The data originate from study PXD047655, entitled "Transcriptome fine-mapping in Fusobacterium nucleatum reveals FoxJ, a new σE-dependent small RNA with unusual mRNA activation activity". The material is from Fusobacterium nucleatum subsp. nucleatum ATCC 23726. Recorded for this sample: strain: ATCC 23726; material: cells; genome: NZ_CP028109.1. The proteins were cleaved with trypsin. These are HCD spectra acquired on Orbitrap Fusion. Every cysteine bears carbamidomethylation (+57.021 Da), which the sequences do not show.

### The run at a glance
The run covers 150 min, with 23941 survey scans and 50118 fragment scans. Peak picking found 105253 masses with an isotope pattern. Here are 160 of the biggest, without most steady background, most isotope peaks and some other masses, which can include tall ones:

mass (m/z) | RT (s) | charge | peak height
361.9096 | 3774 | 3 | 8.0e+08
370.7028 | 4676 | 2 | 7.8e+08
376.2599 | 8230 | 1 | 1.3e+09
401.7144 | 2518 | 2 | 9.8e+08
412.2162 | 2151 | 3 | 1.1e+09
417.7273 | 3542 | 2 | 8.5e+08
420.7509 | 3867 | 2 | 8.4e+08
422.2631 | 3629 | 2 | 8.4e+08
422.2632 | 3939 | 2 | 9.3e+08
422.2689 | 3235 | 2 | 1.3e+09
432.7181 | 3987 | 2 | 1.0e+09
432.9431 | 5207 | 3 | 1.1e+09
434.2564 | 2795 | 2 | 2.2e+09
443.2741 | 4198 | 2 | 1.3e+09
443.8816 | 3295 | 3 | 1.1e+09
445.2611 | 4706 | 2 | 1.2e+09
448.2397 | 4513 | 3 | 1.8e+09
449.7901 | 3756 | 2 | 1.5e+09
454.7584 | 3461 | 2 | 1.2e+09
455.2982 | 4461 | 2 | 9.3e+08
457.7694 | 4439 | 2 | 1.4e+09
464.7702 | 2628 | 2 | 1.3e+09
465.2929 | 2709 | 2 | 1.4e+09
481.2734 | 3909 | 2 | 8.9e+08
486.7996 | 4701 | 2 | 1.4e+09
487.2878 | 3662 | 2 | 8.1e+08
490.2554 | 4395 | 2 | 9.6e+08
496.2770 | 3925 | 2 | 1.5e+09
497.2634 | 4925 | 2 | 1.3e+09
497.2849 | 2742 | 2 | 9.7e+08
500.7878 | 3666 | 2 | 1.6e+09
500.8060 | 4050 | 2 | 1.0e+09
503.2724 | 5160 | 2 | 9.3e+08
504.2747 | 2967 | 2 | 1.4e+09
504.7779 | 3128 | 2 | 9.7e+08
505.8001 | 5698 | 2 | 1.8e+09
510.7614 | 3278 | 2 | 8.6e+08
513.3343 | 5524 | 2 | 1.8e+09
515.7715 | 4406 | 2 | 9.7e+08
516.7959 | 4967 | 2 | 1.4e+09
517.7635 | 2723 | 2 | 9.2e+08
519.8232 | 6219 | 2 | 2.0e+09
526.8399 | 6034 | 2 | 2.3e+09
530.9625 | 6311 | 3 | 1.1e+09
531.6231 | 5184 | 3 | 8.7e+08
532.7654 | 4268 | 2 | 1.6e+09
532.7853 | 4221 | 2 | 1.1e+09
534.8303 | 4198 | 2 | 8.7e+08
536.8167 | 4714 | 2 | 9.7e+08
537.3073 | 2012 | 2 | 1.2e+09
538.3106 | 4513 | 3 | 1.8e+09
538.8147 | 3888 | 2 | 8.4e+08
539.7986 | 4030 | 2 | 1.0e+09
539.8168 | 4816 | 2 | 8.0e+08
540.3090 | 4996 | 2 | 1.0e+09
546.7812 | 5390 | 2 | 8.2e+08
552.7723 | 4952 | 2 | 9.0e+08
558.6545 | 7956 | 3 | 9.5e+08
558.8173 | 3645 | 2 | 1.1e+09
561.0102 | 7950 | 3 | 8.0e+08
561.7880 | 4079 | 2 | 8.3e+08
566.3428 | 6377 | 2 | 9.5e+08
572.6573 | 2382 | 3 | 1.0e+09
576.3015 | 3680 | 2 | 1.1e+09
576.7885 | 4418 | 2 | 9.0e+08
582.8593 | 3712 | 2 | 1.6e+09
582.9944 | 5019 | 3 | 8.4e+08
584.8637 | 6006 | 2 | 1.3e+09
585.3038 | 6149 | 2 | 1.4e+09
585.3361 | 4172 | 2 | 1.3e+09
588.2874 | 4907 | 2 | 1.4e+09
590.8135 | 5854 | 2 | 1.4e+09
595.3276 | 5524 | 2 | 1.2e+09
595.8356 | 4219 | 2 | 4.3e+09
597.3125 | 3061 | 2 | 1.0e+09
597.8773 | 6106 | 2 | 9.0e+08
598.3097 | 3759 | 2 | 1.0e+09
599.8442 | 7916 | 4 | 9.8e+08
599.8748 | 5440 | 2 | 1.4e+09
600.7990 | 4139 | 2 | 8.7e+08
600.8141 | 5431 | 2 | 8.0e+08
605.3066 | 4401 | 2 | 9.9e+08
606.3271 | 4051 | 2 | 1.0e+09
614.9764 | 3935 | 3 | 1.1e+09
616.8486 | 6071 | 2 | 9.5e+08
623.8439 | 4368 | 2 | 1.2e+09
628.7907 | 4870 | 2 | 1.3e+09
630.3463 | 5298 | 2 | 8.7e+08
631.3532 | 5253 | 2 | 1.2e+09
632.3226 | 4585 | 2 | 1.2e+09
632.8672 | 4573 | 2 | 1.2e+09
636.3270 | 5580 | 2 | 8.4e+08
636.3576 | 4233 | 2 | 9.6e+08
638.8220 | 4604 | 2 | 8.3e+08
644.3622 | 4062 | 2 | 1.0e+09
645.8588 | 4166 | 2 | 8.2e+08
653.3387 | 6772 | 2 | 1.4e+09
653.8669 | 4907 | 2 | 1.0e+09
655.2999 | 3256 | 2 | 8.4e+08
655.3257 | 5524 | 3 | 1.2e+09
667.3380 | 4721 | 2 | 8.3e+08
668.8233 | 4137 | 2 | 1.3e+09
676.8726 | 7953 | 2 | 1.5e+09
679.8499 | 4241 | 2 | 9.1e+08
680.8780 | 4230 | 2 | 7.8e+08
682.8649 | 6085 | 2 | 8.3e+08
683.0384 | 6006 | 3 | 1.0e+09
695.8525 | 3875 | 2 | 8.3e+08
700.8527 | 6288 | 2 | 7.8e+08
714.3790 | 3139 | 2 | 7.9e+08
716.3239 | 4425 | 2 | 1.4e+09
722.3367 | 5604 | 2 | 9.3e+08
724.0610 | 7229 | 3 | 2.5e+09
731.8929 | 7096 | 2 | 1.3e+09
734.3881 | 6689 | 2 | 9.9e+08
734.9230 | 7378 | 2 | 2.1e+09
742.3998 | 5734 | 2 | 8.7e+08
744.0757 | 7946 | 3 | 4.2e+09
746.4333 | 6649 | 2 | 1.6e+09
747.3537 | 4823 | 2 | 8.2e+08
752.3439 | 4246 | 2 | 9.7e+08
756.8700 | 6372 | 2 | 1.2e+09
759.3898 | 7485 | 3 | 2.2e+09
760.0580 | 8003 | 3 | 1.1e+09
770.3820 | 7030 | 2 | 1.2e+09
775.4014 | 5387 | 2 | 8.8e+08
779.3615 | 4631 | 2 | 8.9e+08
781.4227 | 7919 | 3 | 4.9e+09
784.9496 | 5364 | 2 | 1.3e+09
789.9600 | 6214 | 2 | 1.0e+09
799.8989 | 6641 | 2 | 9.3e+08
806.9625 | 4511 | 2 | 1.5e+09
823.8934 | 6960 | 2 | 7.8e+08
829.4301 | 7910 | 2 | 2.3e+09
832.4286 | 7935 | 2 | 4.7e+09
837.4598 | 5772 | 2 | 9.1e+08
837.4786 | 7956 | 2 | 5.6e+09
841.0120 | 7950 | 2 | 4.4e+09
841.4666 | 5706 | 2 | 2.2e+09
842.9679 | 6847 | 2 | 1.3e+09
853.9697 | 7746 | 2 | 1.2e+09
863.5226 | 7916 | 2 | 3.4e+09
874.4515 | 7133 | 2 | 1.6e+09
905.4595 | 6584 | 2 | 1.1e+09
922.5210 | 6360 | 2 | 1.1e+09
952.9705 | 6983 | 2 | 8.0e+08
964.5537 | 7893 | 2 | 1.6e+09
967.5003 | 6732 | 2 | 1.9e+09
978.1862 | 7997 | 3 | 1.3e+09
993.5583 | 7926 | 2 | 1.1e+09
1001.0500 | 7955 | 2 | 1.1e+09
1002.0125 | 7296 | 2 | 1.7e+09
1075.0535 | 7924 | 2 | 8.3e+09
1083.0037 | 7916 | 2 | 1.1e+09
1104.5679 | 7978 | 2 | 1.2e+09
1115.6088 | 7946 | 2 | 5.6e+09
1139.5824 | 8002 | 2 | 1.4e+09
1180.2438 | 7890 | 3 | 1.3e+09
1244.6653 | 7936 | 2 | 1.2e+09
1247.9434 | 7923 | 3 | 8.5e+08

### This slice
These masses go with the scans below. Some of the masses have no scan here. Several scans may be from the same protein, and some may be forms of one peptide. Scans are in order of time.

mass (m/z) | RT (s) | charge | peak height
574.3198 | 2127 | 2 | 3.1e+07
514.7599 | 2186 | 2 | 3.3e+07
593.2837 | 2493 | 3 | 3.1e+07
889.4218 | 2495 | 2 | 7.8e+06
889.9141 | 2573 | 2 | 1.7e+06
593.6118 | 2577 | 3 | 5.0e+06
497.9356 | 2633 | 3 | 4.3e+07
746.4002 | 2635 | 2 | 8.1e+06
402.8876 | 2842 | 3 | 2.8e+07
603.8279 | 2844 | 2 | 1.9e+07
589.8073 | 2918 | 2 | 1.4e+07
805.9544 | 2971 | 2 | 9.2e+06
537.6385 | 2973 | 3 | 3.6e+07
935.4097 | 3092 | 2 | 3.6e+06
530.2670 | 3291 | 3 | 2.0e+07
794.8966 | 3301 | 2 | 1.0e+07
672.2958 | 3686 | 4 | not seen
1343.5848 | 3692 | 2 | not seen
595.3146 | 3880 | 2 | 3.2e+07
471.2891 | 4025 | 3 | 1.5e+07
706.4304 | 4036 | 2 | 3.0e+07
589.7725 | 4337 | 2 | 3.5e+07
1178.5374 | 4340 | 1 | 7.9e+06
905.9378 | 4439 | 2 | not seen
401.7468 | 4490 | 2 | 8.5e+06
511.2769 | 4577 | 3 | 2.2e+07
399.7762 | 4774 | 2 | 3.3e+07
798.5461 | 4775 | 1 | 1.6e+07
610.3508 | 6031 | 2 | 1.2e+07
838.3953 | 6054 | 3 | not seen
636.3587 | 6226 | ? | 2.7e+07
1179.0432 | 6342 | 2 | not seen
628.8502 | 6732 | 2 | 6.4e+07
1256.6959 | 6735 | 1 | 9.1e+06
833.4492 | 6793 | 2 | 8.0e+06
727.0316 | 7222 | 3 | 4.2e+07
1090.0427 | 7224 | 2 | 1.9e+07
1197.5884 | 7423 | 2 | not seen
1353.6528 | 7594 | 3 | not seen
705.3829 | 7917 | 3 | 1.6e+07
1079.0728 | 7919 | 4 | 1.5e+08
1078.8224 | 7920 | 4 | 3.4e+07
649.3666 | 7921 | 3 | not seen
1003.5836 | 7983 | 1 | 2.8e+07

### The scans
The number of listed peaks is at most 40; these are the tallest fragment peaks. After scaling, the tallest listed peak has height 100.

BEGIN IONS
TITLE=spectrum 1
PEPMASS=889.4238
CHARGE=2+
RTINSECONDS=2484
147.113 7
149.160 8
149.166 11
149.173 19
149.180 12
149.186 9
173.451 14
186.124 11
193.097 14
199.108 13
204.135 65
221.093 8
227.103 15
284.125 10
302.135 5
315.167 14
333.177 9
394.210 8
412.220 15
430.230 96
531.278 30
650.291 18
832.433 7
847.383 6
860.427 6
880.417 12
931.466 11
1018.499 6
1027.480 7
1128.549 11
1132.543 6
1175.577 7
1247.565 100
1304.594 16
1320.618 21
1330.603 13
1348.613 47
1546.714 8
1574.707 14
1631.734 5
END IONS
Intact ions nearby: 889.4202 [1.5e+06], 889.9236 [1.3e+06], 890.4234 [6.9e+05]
Annotated peaks: 147.113 (y1), 204.135 (y2), 333.177 (y3), 430.230 (y4), 531.278 (y5), 847.383 (y8), 1128.549 (y11), 221.093 (b2), 650.291 (b6), 860.427 (b8), 931.466 (b9), 1018.499 (b10), 1132.543 (b11), 1247.565 (b12), 1348.613 (b13), 1574.707 (b15), 1631.734 (b16), 186.124 (y2-H2O), 315.167 (y3-H2O), 412.220 (y4-H2O), 1330.603 (b13-H2O), 193.097 (a2), 832.433 (a8), 1320.618 (a13), 1546.714 (a15), 880.417 (parent-H2O++), 199.108 (TP internal), 227.103 (PE internal), 284.125 (PEG internal)
Interpretation: GYGESRPIASNDTPEGK (prob. 0.99)

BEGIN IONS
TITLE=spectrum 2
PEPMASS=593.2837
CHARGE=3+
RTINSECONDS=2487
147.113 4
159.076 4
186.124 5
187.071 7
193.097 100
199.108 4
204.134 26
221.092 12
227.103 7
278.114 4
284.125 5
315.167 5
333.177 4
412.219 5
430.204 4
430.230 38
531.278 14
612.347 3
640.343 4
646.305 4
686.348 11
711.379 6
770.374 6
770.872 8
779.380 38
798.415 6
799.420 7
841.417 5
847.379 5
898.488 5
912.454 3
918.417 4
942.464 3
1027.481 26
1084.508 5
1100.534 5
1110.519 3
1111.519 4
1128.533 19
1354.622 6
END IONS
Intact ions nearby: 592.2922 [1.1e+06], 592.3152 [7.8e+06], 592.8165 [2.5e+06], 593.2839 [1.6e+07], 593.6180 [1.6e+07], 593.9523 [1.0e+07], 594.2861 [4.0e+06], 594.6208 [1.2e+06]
Same neutral mass as scan 1, in a different charge state and at about the same time. Recurring here: scan 1's b2, y1, y2, y3, y4, y5 and y8.
Annotated peaks: 147.113 (y1), 204.134 (y2), 333.177 (y3), 430.230 (y4), 531.278 (y5), 646.305 (y6), 847.379 (y8), 918.417 (y9), 686.348 (y13++), 779.380 (y15++), 221.092 (b2), 278.114 (b3), 186.124 (y2-H2O), 315.167 (y3-H2O), 412.219 (y4-H2O), 1111.519 (y11-NH3), 770.374 (y15-H2O++), 770.872 (y15-NH3++), 193.097 (a2), 159.076 (AS internal), 187.071 (GE internal), 199.108 (TP internal), 227.103 (PE internal), 284.125 (PEG internal), 430.204 (GESR internal)
Interpretation: GYGESRPIASNDTPEGK (prob. 0.99)

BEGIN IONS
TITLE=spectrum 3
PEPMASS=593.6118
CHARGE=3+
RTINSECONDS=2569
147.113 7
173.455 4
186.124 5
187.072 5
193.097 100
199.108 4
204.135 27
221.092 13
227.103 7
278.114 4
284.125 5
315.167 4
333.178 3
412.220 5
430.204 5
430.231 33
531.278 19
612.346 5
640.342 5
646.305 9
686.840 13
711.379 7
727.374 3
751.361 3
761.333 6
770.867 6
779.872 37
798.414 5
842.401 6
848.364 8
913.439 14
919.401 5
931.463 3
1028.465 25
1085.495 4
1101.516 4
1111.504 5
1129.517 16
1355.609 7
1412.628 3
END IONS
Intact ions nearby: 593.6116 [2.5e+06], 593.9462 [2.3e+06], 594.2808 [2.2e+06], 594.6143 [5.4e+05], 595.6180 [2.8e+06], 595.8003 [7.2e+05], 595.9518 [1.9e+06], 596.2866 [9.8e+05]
Against scan 1, the neutral mass is about 0.98 Da heavier. Shared peaks include that scan's b2, b9, y1, y2, y3, y4 and y5. Moved by the same mass: that scan's y8 to 848.364.
Annotated peaks: 147.113 (y1), 204.135 (y2), 333.178 (y3), 430.231 (y4), 531.278 (y5), 646.305 (y6), 761.333 (y7), 848.364 (y8), 919.401 (y9), 686.840 (y13++), 751.361 (y14++), 779.872 (y15++), 221.092 (b2), 278.114 (b3), 931.463 (b9), 186.124 (y2-H2O), 315.167 (y3-H2O), 412.220 (y4-H2O), 770.867 (y15-H2O++), 193.097 (a2), 187.072 (GE internal), 199.108 (TP internal), 227.103 (PE internal), 284.125 (PEG internal), 430.204 (GESR internal)
Interpretation: GYGESRPIASN(+0.98)DTPEGK (prob. 0.99)

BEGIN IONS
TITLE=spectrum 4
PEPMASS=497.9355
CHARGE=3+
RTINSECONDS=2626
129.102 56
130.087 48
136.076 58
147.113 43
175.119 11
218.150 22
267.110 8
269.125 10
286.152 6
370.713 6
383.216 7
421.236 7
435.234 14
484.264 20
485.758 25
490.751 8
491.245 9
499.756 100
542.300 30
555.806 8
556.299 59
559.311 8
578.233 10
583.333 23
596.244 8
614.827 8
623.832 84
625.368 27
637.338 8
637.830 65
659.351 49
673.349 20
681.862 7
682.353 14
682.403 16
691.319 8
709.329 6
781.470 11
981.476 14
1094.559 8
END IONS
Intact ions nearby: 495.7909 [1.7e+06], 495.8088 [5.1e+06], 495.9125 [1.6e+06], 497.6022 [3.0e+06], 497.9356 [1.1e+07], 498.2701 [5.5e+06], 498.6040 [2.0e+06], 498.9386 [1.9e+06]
Annotated peaks: 147.113 (y1), 218.150 (y2), 286.152 (b2), 370.713 (b6++), 435.234 (b7++), 499.756 (b8++), 556.299 (b9++), 637.830 (b10++), 673.349 (b11++), 129.102 (y1-H2O), 130.087 (y1-NH3), 269.125 (b2-NH3), 981.476 (b8-NH3), 490.751 (b8-H2O++), 491.245 (b8-NH3++), 1094.559 (b9-NH3), 136.076 (Imm-Y)
Interpretation: ERQLGREELYAK (prob. 0.99)
Looks chimeric with: EHNQSIVVVTHAR (3+, m/z 497.27): 175.119 (y1), 267.110 (b2), 383.216 (y3), 484.264 (y4), 583.333 (y5), 596.244 (b5), 682.403 (y6), 709.329 (b6), 781.470 (y7)

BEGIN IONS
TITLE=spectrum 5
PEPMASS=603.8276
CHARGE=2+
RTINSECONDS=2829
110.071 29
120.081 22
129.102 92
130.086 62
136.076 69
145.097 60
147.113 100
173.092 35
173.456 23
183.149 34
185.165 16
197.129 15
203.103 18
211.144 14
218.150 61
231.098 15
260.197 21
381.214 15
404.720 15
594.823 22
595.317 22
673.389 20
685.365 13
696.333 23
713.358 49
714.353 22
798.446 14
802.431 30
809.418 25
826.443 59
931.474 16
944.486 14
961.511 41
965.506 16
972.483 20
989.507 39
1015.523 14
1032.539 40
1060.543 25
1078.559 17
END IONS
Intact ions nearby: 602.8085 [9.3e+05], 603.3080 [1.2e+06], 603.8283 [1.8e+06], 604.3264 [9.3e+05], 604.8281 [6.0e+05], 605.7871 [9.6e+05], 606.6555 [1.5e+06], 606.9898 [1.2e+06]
Annotated peaks: 147.113 (y1), 218.150 (y2), 381.214 (y3), 965.506 (y8), 713.358 (b6), 826.443 (b7), 989.507 (b8), 1060.543 (b9), 129.102 (y1-H2O), 130.086 (y1-NH3), 696.333 (b6-NH3), 809.418 (b7-NH3), 404.720 (b7-H2O++), 972.483 (b8-NH3), 685.365 (a6), 798.446 (a7), 961.511 (a8), 594.823 (parent-H2O++), 595.317 (parent-NH3++), 136.076 (Imm-Y)
Interpretation: QLGREELYAK (prob. 0.99)

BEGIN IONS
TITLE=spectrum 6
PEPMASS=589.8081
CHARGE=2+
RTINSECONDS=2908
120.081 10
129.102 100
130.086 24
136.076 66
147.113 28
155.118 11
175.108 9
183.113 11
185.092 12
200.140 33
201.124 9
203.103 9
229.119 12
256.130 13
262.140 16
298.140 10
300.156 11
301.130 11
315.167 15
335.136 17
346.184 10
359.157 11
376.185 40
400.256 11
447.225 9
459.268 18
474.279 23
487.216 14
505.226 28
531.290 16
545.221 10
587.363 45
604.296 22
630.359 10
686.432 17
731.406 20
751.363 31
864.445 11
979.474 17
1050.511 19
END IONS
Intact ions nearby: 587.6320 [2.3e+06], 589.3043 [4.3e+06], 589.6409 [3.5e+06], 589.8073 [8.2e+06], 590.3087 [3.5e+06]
Annotated peaks: 147.113 (y1), 262.140 (y2), 376.185 (y3), 505.226 (y4), 604.296 (y5), 751.363 (y6), 864.445 (y7), 979.474 (y8), 1050.511 (y9), 200.140 (b2), 315.167 (b3), 129.102 (y1-H2O), 130.086 (y1-NH3), 359.157 (y3-NH3), 487.216 (y4-H2O), 183.113 (b2-NH3), 298.140 (b3-NH3), 201.124 (DI-CO internal), 229.119 (DI internal), 300.156 (ADI internal), 447.225 (ADIF internal), 120.081 (Imm-F)
Interpretation: KADIFVENDK (prob. 0.99)

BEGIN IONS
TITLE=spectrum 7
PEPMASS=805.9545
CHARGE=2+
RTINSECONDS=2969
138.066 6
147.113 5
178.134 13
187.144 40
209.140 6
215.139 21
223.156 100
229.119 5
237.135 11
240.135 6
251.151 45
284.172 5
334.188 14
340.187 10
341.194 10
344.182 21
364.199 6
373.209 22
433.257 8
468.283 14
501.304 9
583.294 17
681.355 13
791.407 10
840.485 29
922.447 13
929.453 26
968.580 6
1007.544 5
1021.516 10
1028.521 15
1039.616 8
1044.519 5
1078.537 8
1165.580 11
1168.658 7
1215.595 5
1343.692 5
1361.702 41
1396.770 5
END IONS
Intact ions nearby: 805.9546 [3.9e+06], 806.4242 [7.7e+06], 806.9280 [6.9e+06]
Annotated peaks: 147.113 (y1), 373.209 (y3), 501.304 (y4), 840.485 (y7), 968.580 (y8), 1039.616 (y9), 1168.658 (y10), 1396.770 (y12), 215.139 (b2), 344.182 (b3), 187.144 (a2), 340.187 (PLE internal), 468.283 (KPLE internal)
Interpretation: TIEVEAKPLEKPEK (prob. 0.99)
Looks chimeric with: HIPVHVTEQMVGHK (2+, m/z 806.43): 251.151 (b2), 284.172 (y2), 341.194 (y3), 929.453 (y8), 1028.521 (y9), 1165.580 (y10), 1361.702 (y12)

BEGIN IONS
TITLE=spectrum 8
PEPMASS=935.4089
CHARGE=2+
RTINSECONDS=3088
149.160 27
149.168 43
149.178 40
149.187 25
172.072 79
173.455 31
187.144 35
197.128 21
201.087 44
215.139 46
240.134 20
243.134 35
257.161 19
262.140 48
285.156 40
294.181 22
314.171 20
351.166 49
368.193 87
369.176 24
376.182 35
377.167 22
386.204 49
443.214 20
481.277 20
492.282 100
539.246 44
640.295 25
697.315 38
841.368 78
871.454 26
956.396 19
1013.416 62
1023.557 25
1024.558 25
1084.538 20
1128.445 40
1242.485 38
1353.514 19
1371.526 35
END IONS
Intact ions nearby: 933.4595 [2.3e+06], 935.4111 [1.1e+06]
Annotated peaks: 262.140 (y2), 376.182 (y3), 539.246 (y4), 640.295 (y5), 697.315 (y6), 841.368 (y8), 956.396 (y9), 1013.416 (y10), 1128.445 (y11), 1242.485 (y12), 1371.526 (y13), 172.072 (b2), 285.156 (b3), 386.204 (b4), 1353.514 (y13-H2O), 368.193 (b4-H2O), 369.176 (b4-NH3), 481.277 (b5-H2O), 257.161 (a3), 187.144 (IT-CO internal), 197.128 (IT-H2O internal), 215.139 (IT internal), 243.134 (IE internal)
Interpretation: GNITIENN(+0.98)GDGSGTYNDK (prob. 0.98)

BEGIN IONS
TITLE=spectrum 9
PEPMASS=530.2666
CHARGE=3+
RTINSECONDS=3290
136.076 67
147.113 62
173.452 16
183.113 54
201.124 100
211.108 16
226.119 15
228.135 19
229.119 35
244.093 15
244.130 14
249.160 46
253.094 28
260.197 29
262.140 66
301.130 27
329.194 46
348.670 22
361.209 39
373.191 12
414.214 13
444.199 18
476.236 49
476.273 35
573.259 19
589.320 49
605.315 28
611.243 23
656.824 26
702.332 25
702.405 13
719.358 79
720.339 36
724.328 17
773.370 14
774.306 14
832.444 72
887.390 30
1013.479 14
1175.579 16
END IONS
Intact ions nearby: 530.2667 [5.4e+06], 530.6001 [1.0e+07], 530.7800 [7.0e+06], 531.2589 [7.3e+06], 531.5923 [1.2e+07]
Annotated peaks: 147.113 (y1), 262.140 (y2), 361.209 (y3), 476.236 (y4), 589.320 (y5), 702.405 (y6), 1175.579 (y10), 656.824 (y11++), 414.214 (b3), 887.390 (b7), 444.199 (b7++), 244.130 (y2-H2O), 249.160 (a2), 136.076 (Imm-Y)
Interpretation: IYHDKDDIIDVDK (prob. 0.99)
Looks chimeric with: EVLNESELK (2+, m/z 530.78): 229.119 (b2), 260.197 (y2), 476.273 (y4), 605.315 (y5), 719.358 (y6), 832.444 (y7)

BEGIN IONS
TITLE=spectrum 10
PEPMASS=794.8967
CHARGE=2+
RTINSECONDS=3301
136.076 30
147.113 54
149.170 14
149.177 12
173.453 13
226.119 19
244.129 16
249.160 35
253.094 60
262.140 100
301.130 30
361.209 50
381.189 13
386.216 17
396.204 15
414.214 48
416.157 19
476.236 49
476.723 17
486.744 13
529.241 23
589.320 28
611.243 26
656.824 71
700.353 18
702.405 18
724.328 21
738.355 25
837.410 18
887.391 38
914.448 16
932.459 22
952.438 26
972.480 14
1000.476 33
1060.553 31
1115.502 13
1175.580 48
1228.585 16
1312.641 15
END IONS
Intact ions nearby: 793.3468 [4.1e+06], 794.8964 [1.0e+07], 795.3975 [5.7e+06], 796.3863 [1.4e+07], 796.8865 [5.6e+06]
The same neutral mass as scan 9, at another charge and at about the same time. Recurring here: scan 9's y1, y2, y3, y4, y5, y6, y10 and y11++.
Annotated peaks: 147.113 (y1), 262.140 (y2), 361.209 (y3), 476.236 (y4), 589.320 (y5), 702.405 (y6), 932.459 (y8), 1060.553 (y9), 1175.580 (y10), 1312.641 (y11), 656.824 (y11++), 738.355 (y12++), 414.214 (b3), 529.241 (b4), 887.391 (b7), 1000.476 (b8), 1228.585 (b10), 244.129 (y2-H2O), 914.448 (y8-H2O), 396.204 (b3-H2O), 249.160 (a2), 386.216 (a3), 972.480 (a8), 253.094 (HD internal), 301.130 (YH internal), 381.189 (HDK internal), 416.157 (YHD internal), 136.076 (Imm-Y)
Interpretation: IYHDKDDIIDVDK (prob. 0.99)

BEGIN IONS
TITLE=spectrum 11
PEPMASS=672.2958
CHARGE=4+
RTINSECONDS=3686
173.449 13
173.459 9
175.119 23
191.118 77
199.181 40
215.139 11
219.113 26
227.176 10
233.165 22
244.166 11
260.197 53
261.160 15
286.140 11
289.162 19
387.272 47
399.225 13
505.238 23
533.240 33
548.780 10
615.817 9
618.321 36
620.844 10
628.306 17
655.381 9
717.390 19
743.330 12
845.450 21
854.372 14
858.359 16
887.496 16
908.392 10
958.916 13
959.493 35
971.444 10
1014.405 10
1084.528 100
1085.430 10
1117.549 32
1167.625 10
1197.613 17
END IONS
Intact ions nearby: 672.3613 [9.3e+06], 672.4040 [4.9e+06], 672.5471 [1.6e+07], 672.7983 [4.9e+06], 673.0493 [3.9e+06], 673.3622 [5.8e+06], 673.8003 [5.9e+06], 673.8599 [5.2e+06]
Annotated peaks: 175.119 (y1), 289.162 (y2), 505.238 (y4), 618.321 (y5), 717.390 (y6), 845.450 (y7), 959.493 (y8), 548.780 (y9++), 908.392 (y16++), 958.916 (y17++), 219.113 (b2), 191.118 (a2), 286.140 (IDG internal)
Interpretation: AFEIDGHTDSDASDEHNQVLSENR (prob. 0.90)
Looks chimeric with: LIDDLRENDLK (2+, m/z 672.36): 227.176 (b2), 260.197 (y2), 887.496 (y7), 1084.528 (b9), 1117.549 (y9), 1197.613 (b10)

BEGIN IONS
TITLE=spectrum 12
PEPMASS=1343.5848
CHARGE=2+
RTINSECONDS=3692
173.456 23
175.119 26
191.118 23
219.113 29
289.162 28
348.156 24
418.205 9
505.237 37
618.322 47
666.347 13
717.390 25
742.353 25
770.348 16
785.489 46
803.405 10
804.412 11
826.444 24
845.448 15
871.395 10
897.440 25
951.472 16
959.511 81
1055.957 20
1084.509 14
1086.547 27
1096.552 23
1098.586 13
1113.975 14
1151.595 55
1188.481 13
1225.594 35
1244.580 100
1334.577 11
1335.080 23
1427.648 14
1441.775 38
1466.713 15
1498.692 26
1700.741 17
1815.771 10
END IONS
Same neutral mass as scan 11, at another charge and at about the same time. Recurring here: scan 11's b2, y1, y2, y4, y5, y6 and y7.
Annotated peaks: 175.119 (y1), 289.162 (y2), 418.205 (y3), 505.237 (y4), 618.322 (y5), 717.390 (y6), 845.448 (y7), 1096.552 (y9), 1225.594 (y10), 1427.648 (y12), 1498.692 (y13), 1700.741 (y15), 1815.771 (y16), 1055.957 (y19++), 219.113 (b2), 348.156 (b3), 770.348 (b7), 871.395 (b8), 1188.481 (b11), 191.118 (a2), 742.353 (a7), 1334.577 (parent-H2O++), 1335.080 (parent-NH3++)
Interpretation: AFEIDGHTDSDASDEHNQVLSENR (prob. 0.99)

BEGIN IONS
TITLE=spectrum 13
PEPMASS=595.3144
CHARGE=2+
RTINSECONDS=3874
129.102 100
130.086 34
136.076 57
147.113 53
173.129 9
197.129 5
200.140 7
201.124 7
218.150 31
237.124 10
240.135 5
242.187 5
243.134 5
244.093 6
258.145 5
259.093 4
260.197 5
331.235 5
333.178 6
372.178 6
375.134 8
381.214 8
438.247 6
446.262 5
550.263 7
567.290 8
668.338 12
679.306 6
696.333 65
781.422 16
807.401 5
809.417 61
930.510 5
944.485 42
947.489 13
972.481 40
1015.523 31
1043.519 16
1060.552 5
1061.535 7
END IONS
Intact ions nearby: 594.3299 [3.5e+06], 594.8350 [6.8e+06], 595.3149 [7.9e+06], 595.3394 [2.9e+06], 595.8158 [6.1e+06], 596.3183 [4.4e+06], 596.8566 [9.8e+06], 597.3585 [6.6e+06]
Relative to scan 5, this peptide measures about 17.03 Da lighter. The peaks in common include that scan's y1, y2 and y3. Shifted by that mass: scan 5's b6 to 696.333, b7 to 809.417, b8 to 972.481, b9 to 1043.519.
Annotated peaks: 147.113 (y1), 218.150 (y2), 381.214 (y3), 438.247 (b4), 567.290 (b5), 696.333 (b6), 809.417 (b7), 972.481 (b8), 1043.519 (b9), 129.102 (y1-H2O), 130.086 (y1-NH3), 200.140 (y2-H2O), 201.124 (y2-NH3), 947.489 (y8-H2O), 550.263 (b5-NH3), 679.306 (b6-NH3), 197.129 (a2), 668.338 (a6), 781.422 (a7), 944.485 (a8), 1015.523 (a9), 243.134 (EL internal), 259.093 (EE internal), 372.178 (EEL internal), 136.076 (Imm-Y)
Interpretation: (-17.03)-QLGREELYAK (prob. 0.99)

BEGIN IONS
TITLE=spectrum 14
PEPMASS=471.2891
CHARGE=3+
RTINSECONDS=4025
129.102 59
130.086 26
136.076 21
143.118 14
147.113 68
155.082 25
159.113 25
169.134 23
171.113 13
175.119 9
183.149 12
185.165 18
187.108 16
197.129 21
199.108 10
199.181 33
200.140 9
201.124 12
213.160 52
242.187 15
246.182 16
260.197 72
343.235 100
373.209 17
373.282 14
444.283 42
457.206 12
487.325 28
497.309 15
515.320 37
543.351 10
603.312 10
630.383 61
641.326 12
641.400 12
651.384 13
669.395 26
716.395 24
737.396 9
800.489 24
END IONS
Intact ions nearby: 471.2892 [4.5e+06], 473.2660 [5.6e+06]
Annotated peaks: 147.113 (y1), 246.182 (y2), 343.235 (y3), 444.283 (y4), 543.351 (y5), 630.383 (y6), 800.489 (y8), 242.187 (b2), 515.320 (b5), 669.395 (b7), 129.102 (y1-H2O), 130.086 (y1-NH3), 497.309 (b5-H2O), 651.384 (b7-H2O), 487.325 (a5), 641.400 (a7), 143.118 (GI-CO internal), 155.082 (PG internal), 159.113 (SV-CO internal), 169.134 (VP-CO internal), 171.113 (GI internal), 187.108 (SV internal), 197.129 (VP internal), 199.108 (TP internal), 201.124 (IS internal)
Interpretation: KISSVPGISVTPVK (prob. 0.99)

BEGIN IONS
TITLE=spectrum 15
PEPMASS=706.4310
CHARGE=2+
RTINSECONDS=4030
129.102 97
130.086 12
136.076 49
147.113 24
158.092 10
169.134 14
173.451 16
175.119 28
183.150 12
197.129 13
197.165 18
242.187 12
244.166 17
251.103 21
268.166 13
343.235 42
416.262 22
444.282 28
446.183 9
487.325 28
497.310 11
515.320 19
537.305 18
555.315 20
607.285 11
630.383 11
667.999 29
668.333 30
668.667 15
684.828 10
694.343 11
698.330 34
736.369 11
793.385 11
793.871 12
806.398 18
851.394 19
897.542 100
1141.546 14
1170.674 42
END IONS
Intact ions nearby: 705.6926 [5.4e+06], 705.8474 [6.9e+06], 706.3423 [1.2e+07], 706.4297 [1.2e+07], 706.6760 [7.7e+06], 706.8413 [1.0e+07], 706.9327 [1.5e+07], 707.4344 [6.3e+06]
Same neutral mass as scan 14, at another charge and at about the same time. Shared peaks include that scan's b2, b5, y1, y3, y4 and y6.
Annotated peaks: 147.113 (y1), 343.235 (y3), 444.282 (y4), 630.383 (y6), 897.542 (y9), 1170.674 (y12), 242.187 (b2), 515.320 (b5), 129.102 (y1-H2O), 130.086 (y1-NH3), 497.310 (b5-H2O), 487.325 (a5), 268.166 (PGI internal), 555.315 (PGISVT internal)
Interpretation: KISSVPGISVTPVK (prob. 0.90)

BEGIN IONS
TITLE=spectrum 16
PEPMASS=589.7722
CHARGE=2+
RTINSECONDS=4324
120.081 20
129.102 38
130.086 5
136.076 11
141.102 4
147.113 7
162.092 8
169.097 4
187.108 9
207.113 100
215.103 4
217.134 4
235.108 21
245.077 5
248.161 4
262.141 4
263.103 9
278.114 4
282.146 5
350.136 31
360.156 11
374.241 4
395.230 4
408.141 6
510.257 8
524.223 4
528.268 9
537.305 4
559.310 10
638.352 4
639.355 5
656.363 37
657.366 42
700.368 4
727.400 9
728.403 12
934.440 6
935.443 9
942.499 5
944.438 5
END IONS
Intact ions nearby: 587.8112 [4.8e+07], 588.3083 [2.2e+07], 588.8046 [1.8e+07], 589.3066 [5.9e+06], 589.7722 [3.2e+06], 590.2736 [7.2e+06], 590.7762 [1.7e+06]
Annotated peaks: 147.113 (y1), 374.241 (y3), 537.305 (y4), 700.368 (y5), 944.438 (y7), 235.108 (b2), 350.136 (b3), 129.102 (y1-H2O), 130.086 (y1-NH3), 207.113 (a2), 245.077 (DE internal), 263.103 (FD internal), 278.114 (YN internal), 408.141 (DEY internal), 120.081 (Imm-F), 136.076 (Imm-Y)
Interpretation: SFDEYYNIK (prob. 0.99)

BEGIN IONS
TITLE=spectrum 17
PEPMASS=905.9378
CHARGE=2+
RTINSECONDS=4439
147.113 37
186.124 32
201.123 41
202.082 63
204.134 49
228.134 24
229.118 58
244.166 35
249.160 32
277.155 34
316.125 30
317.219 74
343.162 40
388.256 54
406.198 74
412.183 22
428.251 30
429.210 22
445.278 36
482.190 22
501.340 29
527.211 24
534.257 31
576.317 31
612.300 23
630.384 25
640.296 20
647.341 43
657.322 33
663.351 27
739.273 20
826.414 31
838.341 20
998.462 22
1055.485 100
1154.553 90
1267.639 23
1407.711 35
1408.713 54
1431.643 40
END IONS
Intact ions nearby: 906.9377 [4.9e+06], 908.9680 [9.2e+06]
Annotated peaks: 147.113 (y1), 204.134 (y2), 317.219 (y3), 445.278 (y4), 576.317 (y5), 663.351 (y6), 826.414 (y7), 998.462 (y9), 1055.485 (y10), 1154.553 (y11), 1267.639 (y12), 229.118 (b2), 343.162 (b3), 657.322 (b6), 186.124 (y2-H2O), 428.251 (y4-NH3), 412.183 (b4-H2O), 527.211 (b5-NH3), 640.296 (b6-NH3), 201.123 (a2), 202.082 (NS internal), 228.134 (NI internal), 316.125 (NSN internal), 429.210 (NSNI internal)
Interpretation: VENSNIVGGDYSMQIGK (prob. 0.99)

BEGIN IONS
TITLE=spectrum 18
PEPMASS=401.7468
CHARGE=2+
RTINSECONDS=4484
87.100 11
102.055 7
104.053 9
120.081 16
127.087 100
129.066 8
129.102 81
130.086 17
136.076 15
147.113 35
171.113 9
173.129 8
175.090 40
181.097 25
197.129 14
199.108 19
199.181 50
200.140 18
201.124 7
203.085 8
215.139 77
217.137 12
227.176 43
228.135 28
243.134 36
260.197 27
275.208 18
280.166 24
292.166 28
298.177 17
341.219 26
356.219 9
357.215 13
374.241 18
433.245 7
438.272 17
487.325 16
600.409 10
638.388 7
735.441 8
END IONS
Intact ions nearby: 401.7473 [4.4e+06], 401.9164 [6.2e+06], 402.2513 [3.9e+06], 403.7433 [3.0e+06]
Annotated peaks: 147.113 (y1), 260.197 (y2), 374.241 (y3), 487.325 (y4), 600.409 (y5), 203.085 (b2), 129.102 (y1-H2O), 130.086 (y1-NH3), 357.215 (y3-NH3), 175.090 (a2), 341.219 (ILN internal), 104.053 (Imm-M)
Interpretation: AMILNLK (prob. 0.90)

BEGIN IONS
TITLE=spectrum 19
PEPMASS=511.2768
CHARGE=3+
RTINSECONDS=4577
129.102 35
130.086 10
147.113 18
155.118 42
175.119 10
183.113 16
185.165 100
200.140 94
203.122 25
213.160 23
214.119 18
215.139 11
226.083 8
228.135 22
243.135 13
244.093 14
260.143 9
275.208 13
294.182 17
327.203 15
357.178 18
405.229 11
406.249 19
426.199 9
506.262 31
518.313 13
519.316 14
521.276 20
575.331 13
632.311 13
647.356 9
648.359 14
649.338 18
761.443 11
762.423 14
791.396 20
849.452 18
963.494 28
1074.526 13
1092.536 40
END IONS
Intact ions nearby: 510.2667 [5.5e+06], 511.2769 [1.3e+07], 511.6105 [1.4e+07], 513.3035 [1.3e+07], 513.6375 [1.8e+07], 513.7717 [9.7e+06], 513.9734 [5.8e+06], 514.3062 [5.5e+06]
Annotated peaks: 147.113 (y1), 275.208 (y2), 406.249 (y3), 521.276 (y4), 649.338 (y5), 762.423 (y6), 849.452 (y7), 963.494 (y8), 1092.536 (y9), 213.160 (b2), 327.203 (b3), 129.102 (y1-H2O), 130.086 (y1-NH3), 632.311 (y5-NH3), 1074.526 (y9-H2O), 185.165 (a2), 200.140 (NI-CO internal), 214.119 (VN internal), 215.139 (IE-CO internal), 226.083 (EN-H2O internal), 228.135 (NI internal), 243.135 (IE internal), 244.093 (EN internal), 260.143 (MK internal), 357.178 (NIE internal)
Interpretation: LVNIENSLQDMKK (prob. 0.50) / LVNLENSLQDMKK (prob. 0.50)

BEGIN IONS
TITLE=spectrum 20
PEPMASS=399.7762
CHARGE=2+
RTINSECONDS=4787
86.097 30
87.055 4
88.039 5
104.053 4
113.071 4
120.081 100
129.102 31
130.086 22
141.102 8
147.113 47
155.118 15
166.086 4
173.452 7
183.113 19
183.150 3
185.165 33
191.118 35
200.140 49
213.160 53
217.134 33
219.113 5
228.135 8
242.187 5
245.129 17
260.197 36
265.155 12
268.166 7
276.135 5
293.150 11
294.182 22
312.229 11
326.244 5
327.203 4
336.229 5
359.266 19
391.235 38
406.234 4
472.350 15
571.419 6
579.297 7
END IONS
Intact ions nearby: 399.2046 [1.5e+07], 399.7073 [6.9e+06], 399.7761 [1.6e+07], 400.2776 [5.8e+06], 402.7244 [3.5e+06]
Annotated peaks: 147.113 (y1), 260.197 (y2), 359.266 (y3), 472.350 (y4), 571.419 (y5), 228.135 (b2), 327.203 (b3), 129.102 (y1-H2O), 130.086 (y1-NH3), 242.187 (y2-H2O), 87.055 (a1), 200.140 (a2), 312.229 (VIV internal), 326.244 (LVI internal), 86.097 (Imm-L/I)
Interpretation: NLVIVLK (prob. 0.98)

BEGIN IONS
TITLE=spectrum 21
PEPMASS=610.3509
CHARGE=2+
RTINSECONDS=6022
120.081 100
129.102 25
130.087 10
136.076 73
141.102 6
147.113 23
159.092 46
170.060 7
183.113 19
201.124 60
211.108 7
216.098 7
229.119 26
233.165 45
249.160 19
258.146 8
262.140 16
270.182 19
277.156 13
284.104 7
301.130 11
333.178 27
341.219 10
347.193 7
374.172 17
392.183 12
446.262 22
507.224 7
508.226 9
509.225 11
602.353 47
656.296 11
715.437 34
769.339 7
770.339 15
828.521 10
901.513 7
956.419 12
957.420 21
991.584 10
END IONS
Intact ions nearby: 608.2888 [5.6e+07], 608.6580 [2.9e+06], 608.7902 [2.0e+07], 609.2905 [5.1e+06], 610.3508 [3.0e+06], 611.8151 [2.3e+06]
Annotated peaks: 147.113 (y1), 262.140 (y2), 333.178 (y3), 446.262 (y4), 602.353 (y6), 715.437 (y7), 828.521 (y8), 991.584 (y9), 229.119 (b2), 392.183 (b3), 129.102 (y1-H2O), 130.087 (y1-NH3), 211.108 (b2-H2O), 374.172 (b3-H2O), 201.124 (a2), 249.160 (YL-CO internal), 270.182 (IGV internal), 277.156 (YL internal), 341.219 (GVIA internal), 136.076 (Imm-Y)
Interpretation: EVYLIGVIADK (prob. 0.99)

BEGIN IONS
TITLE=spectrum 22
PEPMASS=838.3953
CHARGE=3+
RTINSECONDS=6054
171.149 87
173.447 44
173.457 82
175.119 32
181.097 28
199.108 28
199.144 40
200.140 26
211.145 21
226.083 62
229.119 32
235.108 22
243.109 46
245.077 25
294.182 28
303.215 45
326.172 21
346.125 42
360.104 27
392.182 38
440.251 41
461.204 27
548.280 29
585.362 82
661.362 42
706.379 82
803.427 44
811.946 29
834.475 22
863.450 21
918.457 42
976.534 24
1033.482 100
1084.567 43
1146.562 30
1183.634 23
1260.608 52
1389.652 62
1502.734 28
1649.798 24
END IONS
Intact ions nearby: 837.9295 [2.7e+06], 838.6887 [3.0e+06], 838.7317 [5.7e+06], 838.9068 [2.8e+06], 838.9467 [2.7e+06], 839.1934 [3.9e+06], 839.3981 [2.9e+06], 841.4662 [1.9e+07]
Annotated peaks: 175.119 (y1), 303.215 (y2), 803.427 (y6), 918.457 (y7), 1033.482 (y8), 1146.562 (y9), 1260.608 (y10), 1389.652 (y11), 1502.734 (y12), 1649.798 (y13), 243.109 (b2), 226.083 (b2-NH3), 346.125 (TED internal), 360.104 (DDE internal), 392.182 (DLY internal)
Interpretation: NQTEDLYFIENIDDEEIEKR (prob. 0.99)

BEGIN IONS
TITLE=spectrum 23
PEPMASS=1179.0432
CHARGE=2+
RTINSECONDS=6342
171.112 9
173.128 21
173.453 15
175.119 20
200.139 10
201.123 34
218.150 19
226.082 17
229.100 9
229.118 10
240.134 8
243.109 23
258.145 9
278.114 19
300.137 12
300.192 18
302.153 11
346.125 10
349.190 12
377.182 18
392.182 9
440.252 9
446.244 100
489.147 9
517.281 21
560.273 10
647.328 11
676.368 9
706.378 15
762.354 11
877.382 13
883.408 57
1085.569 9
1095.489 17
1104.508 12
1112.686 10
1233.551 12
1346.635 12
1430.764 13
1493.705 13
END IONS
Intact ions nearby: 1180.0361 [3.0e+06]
Against scan 22, the neutral mass is about 156.09 Da lighter. Shared peaks include scan 22's b2. Shifted by that mass: scan 22's y6 to 647.328 (y5 here), y7 to 762.354 (y6 here), y8 to 877.382 (y7 here), y10 to 1104.508 (y9 here), y11 to 1233.551 (y10 here).
Annotated peaks: 647.328 (y5), 762.354 (y6), 877.382 (y7), 1104.508 (y9), 1233.551 (y10), 1346.635 (y11), 1493.705 (y12), 243.109 (b2), 258.145 (y2-H2O), 226.082 (b2-NH3)
Interpretation: NQTEDLYFIENIDDEEIEK (prob. 0.90)

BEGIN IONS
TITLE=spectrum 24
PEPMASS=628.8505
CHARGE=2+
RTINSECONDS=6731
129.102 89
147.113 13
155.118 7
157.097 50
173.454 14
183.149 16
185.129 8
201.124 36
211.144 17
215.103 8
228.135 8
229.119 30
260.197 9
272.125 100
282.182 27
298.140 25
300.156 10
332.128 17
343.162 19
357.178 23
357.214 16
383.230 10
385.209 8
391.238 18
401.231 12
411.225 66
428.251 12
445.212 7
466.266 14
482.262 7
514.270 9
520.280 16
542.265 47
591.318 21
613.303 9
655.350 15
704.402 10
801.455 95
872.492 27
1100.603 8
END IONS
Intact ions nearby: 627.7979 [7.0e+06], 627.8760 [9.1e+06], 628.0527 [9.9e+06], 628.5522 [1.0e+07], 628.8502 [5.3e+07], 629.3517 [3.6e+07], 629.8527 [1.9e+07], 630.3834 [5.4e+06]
Annotated peaks: 147.113 (y1), 260.197 (y2), 391.238 (y3), 520.280 (y4), 591.318 (y5), 704.402 (y6), 801.455 (y7), 401.231 (y7++), 872.492 (y8), 1100.603 (y10), 157.097 (b2), 272.125 (b3), 385.209 (b4), 129.102 (a2), 357.214 (a4), 183.149 (PL-CO internal), 185.129 (LA internal), 201.124 (DL-CO internal), 211.144 (PL internal), 215.103 (VD internal), 229.119 (DL internal), 282.182 (LAP internal), 300.156 (DLA internal), 332.128 (AEM internal), 411.225 (PLAE internal), 445.212 (LAEM internal), 542.265 (PLAEM internal), 655.350 (PLAEMI internal)
Interpretation: GVDLAPLAEMIK (prob. 0.99)

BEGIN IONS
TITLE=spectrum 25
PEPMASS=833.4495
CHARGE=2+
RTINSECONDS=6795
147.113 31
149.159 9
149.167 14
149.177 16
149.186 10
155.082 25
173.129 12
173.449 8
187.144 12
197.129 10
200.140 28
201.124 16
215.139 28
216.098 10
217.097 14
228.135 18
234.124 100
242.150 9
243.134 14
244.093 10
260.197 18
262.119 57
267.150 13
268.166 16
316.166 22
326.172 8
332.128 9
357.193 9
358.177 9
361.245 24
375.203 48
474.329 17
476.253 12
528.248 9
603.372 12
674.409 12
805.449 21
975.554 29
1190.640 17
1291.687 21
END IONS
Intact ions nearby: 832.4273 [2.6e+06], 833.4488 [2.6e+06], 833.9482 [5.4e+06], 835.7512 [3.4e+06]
Annotated peaks: 147.113 (y1), 260.197 (y2), 361.245 (y3), 474.329 (y4), 603.372 (y5), 674.409 (y6), 805.449 (y7), 975.554 (y9), 1190.640 (y11), 1291.687 (y12), 262.119 (b2), 375.203 (b3), 476.253 (b4), 357.193 (b3-H2O), 358.177 (b3-NH3), 234.124 (a2), 187.144 (LT-CO internal), 197.129 (LT-H2O internal), 215.139 (LT internal), 216.098 (SQ internal), 243.134 (EI internal), 332.128 (MAE internal)
Interpretation: NFLTSQGIMAEITIK (prob. 0.99)

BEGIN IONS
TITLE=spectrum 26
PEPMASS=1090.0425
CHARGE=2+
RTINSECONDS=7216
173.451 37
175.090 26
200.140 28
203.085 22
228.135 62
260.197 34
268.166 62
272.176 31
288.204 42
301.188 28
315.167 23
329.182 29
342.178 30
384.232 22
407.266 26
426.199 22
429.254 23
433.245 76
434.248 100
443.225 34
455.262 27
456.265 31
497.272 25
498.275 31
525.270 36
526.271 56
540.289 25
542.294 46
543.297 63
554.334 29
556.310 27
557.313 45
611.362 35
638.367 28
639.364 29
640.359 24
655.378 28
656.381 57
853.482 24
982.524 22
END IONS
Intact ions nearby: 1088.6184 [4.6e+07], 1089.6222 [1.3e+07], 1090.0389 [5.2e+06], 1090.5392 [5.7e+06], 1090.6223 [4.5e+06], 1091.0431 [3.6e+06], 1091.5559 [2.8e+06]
Annotated peaks: 260.197 (y2), 407.266 (y3), 554.334 (y4), 853.482 (y7), 982.524 (y8), 203.085 (b2), 175.090 (a2)
Interpretation: AMTSEEALNHLEGLEFFIK (prob. 0.90)

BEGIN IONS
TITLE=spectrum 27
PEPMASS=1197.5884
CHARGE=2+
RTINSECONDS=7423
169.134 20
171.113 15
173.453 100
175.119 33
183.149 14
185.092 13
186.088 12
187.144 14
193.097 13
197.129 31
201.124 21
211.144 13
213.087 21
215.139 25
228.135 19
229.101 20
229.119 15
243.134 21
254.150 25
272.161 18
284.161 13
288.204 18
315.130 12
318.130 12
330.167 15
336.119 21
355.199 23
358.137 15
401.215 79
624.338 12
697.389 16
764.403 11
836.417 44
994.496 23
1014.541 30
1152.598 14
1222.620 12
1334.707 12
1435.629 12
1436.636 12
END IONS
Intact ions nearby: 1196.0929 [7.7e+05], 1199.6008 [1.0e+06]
Annotated peaks: 175.119 (y1), 401.215 (y3), 1435.629 (y13), 171.113 (b2), 272.161 (b3), 254.150 (b3-H2O), 1436.636 (y13 13C)
Interpretation: GLTIFVNTLAEDEGFAISDPER (prob. 0.60)

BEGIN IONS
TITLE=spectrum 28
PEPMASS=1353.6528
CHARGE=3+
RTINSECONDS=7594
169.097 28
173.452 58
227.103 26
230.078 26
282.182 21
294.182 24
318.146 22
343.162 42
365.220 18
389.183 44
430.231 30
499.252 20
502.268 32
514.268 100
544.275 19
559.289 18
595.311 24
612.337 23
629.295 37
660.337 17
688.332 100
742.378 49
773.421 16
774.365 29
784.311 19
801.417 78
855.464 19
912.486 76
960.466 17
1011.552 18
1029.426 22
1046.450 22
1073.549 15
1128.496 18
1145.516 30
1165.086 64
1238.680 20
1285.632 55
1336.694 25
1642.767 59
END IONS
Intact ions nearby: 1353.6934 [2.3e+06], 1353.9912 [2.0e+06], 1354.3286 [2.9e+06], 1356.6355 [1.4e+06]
Annotated peaks: 430.231 (y4), 544.275 (y5), 774.365 (y7), 960.466 (y9), 1073.549 (y10), 1285.632 (y12), 1642.767 (y15), 1046.450 (b9), 1145.516 (b10), 784.311 (b7-H2O), 1029.426 (b9-NH3), 1128.496 (b10-NH3), 282.182 (IPA internal)
Interpretation: EVSNENEMLVP(+15.99)GYALGEIPAITAPEMPDLSVTENPDAK selected as M+2 (prob. 0.30) / EVSNENEMLVPGYALGEIPAITAPEM(+15.99)PDLSVTENPDAK selected as M+2 (prob. 0.30)

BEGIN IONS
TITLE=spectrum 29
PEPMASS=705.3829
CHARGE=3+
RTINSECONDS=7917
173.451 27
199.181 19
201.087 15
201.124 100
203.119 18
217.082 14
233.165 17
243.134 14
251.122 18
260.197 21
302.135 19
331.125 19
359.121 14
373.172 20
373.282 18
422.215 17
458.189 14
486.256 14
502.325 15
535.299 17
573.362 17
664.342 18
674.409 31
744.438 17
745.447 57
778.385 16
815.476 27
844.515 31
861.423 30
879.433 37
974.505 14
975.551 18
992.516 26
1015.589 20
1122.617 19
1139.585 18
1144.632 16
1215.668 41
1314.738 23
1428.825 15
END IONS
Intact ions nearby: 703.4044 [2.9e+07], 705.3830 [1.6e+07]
Annotated peaks: 260.197 (y2), 373.282 (y3), 502.325 (y4), 573.362 (y5), 674.409 (y6), 745.447 (y7), 844.515 (y8), 975.551 (y9), 1122.617 (y10), 422.215 (b4), 535.299 (b5), 664.342 (b6), 778.385 (b7), 879.433 (b8), 992.516 (b9), 1139.585 (b10), 861.423 (b8-H2O), 974.505 (b9-H2O), 201.087 (AE internal), 243.134 (LE internal), 302.135 (TAE internal), 373.172 (ATAE internal)
Interpretation: GIHNLENTLFMVATAEILK (prob. 0.99)
Looks chimeric with: DLNGDAVLVAESIAAQIEKR (3+, m/z 704.72): 744.438 (y6), 815.476 (y7), 1015.589 (y9), 1144.632 (y10), 1215.668 (y11), 1314.738 (y12)

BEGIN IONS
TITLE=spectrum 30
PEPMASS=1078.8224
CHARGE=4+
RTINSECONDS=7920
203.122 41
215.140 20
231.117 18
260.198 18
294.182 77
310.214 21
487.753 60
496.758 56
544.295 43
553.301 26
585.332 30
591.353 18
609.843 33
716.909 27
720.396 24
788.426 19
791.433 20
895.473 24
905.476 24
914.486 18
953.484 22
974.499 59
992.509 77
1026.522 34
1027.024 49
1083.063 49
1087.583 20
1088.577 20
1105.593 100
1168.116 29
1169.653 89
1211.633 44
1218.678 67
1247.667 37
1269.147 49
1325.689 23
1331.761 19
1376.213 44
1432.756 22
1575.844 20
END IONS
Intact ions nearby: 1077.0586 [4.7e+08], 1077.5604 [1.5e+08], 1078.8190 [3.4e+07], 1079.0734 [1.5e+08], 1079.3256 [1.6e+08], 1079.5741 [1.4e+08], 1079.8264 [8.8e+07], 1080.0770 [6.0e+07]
Annotated peaks: 260.198 (y2), 914.486 (y8), 1169.653 (y10), 585.332 (y10++), 1575.844 (y13), 788.426 (y13++), 895.473 (y15++), 1026.522 (y17++), 1083.063 (y18++), 1168.116 (y20++), 1211.633 (y21++), 1269.147 (y22++), 1325.689 (y23++), 1376.213 (y24++), 1432.756 (y25++), 231.117 (b2), 203.122 (a2), 294.182 (VPP internal), 591.353 (PPVPSI internal), 1027.024 (y17++ 13C)
Interpretation: MVPPVPSIEANSLLITLDSGILFDVDKYDVRPEAEEVLK (prob. 0.90)

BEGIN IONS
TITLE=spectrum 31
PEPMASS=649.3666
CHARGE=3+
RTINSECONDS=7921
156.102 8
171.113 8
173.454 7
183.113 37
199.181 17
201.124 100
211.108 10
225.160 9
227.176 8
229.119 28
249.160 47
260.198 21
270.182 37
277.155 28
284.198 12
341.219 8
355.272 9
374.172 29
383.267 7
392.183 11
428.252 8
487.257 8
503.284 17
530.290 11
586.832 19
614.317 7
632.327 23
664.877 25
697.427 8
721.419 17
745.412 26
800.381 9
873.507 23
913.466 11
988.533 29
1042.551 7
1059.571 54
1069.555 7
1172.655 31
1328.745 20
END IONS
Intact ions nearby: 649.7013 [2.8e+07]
Compared with scan 21, this peptide measures about 726.39 Da heavier. The peaks in common include that scan's b2 and b3. Shifted by that mass: scan 21's y1 to 873.507 (y7 here), y2 to 988.533 (y8 here), y3 to 1059.571 (y9 here), y4 to 1172.655 (y10 here), y6 to 1328.745 (y12 here).
Annotated peaks: 260.198 (y2), 503.284 (y4), 632.327 (y5), 745.412 (y6), 873.507 (y7), 988.533 (y8), 1059.571 (y9), 530.290 (y9++), 1172.655 (y10), 586.832 (y10++), 1328.745 (y12), 664.877 (y12++), 721.419 (y13++), 229.119 (b2), 392.183 (b3), 614.317 (y5-H2O), 428.252 (y7-H2O++), 1042.551 (y9-NH3), 211.108 (b2-H2O), 374.172 (b3-H2O), 487.257 (b4-H2O), 201.124 (a2), 171.113 (IG internal), 199.181 (LI-CO internal), 227.176 (LI internal), 249.160 (YL-CO internal), 270.182 (IGV internal), 277.155 (YL internal), 284.198 (LIG internal), 341.219 (GVIA internal), 383.267 (LIGV internal)
Interpretation: EVYLIGVIADKIENELK (prob. 0.99)

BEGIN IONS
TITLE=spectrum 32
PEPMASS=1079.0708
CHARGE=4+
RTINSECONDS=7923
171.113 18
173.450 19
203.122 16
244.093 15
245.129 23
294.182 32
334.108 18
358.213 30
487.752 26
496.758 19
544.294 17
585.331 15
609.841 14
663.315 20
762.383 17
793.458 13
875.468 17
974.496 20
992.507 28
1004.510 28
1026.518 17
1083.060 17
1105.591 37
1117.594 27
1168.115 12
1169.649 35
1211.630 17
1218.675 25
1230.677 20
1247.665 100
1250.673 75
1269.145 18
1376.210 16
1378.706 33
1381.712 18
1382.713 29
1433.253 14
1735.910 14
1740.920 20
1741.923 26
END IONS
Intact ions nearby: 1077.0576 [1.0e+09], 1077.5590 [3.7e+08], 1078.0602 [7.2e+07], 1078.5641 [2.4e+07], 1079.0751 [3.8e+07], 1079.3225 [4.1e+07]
Annotated peaks: 1169.649 (y10), 585.331 (y10++), 1026.518 (y17++), 1083.060 (y18++), 1168.115 (y20++), 1211.630 (y21++), 1269.145 (y22++), 1376.210 (y24++), 203.122 (a2)
Interpretation: MVPPVPSIEANSLLITLDSGILFDVDKYDVRPEAEEVLK selected as M+1 (prob. 0.35) / MVPPVPSIEAN(+0.98)SLLITLDSGILFDVDKYDVRPEAEEVLK (prob. 0.25)

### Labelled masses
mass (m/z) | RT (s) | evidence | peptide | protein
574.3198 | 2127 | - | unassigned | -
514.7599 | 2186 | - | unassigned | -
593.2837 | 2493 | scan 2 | GYGESRPIASNDTPEGK | OmpA family protein (D5RCH3)
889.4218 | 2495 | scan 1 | GYGESRPIASNDTPEGK | OmpA family protein (D5RCH3)
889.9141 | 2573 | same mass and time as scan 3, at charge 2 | GYGESRPIASN(+0.98)DTPEGK | OmpA family protein (D5RCH3)
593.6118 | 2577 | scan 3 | GYGESRPIASN(+0.98)DTPEGK | OmpA family protein (D5RCH3)
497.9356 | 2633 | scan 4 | ERQLGREELYAK | Adhesion protein FadA (A0ABN5J1J2)
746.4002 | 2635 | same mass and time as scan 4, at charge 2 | ERQLGREELYAK | Adhesion protein FadA (A0ABN5J1J2)
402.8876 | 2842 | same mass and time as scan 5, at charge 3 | QLGREELYAK | Adhesion protein FadA (A0ABN5J1J2)
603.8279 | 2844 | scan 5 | QLGREELYAK | Adhesion protein FadA (A0ABN5J1J2)
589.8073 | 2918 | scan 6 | KADIFVENDK | murD
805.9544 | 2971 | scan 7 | TIEVEAKPLEKPEK | OmpA family protein (D5RCH3)
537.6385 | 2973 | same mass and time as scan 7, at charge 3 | TIEVEAKPLEKPEK | OmpA family protein (D5RCH3)
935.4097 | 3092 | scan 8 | GNITIENN(+0.98)GDGSGTYNDK | OmpA family protein (D5RCH3)
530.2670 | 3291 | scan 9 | IYHDKDDIIDVDK | murD
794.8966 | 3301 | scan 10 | IYHDKDDIIDVDK | murD
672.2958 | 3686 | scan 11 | AFEIDGHTDSDASDEHNQVLSENR | OmpA family protein (D5RCH3)
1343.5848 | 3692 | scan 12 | AFEIDGHTDSDASDEHNQVLSENR | OmpA family protein (D5RCH3)
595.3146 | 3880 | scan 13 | (-17.03)-QLGREELYAK | Adhesion protein FadA (A0ABN5J1J2)
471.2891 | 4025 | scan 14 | KISSVPGISVTPVK | OmpA family protein (D5RCH3)
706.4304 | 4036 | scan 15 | KISSVPGISVTPVK | OmpA family protein (D5RCH3)
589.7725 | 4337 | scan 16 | SFDEYYNIK | a variant or close relative of murD
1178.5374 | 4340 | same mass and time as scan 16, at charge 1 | SFDEYYNIK | a variant or close relative of murD
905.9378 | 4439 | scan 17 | VENSNIVGGDYSMQIGK | OmpA family protein (D5RCH3)
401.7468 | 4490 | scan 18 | AMILNLK | TPM domain-containing protein (D5RBS1)
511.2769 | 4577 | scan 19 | LVNIENSLQDMKK (I or L uncertain) | a variant or close relative of murD
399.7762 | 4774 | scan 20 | NLVIVLK | OmpA family protein (D5RCH3)
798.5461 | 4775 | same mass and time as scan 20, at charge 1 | NLVIVLK | OmpA family protein (D5RCH3)
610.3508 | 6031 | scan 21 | EVYLIGVIADK | murD
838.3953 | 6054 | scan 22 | NQTEDLYFIENIDDEEIEKR | murD
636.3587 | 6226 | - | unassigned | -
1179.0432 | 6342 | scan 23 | NQTEDLYFIENIDDEEIEK | murD
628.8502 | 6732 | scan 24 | GVDLAPLAEMIK | murD
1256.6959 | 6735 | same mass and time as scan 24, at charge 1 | GVDLAPLAEMIK | murD
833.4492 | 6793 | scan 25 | NFLTSQGIMAEITIK | OmpA family protein (D5RCH3)
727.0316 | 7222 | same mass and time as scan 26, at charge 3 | AMTSEEALNHLEGLEFFIK | murD
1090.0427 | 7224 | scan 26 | AMTSEEALNHLEGLEFFIK | murD
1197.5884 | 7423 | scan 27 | GLTIFVNTLAEDEGFAISDPER (uncertain) | TPM domain-containing protein (D5RBS1), if the peptide is right
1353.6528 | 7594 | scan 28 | EVSNENEMLVP(+15.99)GYALGEIPAITAPEMPDLSVTENPDAK selected as M+2 (only a guess) | OmpA family protein (D5RCH3), if the peptide is right
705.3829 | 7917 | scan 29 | GIHNLENTLFMVATAEILK | murD
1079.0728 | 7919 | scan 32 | MVPPVPSIEANSLLITLDSGILFDVDKYDVRPEAEEVLK selected as M+1 (only a guess) | OmpA family protein (D5RCH3), if the peptide is right
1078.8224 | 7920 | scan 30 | MVPPVPSIEANSLLITLDSGILFDVDKYDVRPEAEEVLK | OmpA family protein (D5RCH3)
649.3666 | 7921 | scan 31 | EVYLIGVIADKIENELK | murD
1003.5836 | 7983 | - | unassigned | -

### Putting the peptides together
- Scans 1, 2, 3, 7, 8, 11, 12, 14, 15, 17, 20, 25 and 30: 9 peptides of OmpA family protein (HMPREF0397_0908, D5RCH3). These scans cover residues 83-113, 212-229, 251-264, 270-315, 321-344 and 350-381 of its 394 residues. Scans 28 and 32 may belong here too.
- Scans 4, 5 and 13: 2 peptides of Adhesion protein FadA (C7Y58_02560, A0ABN5J1J2). These scans cover residues 70-81 of its 131 residues.
- Scans 6, 9, 10, 16, 19, 21, 22, 23, 24, 26, 29 and 31: 11 peptides of UDP-N-acetylmuramoylalanine--D-glutamate ligase (murD, Q8RDQ1) or of its close relatives.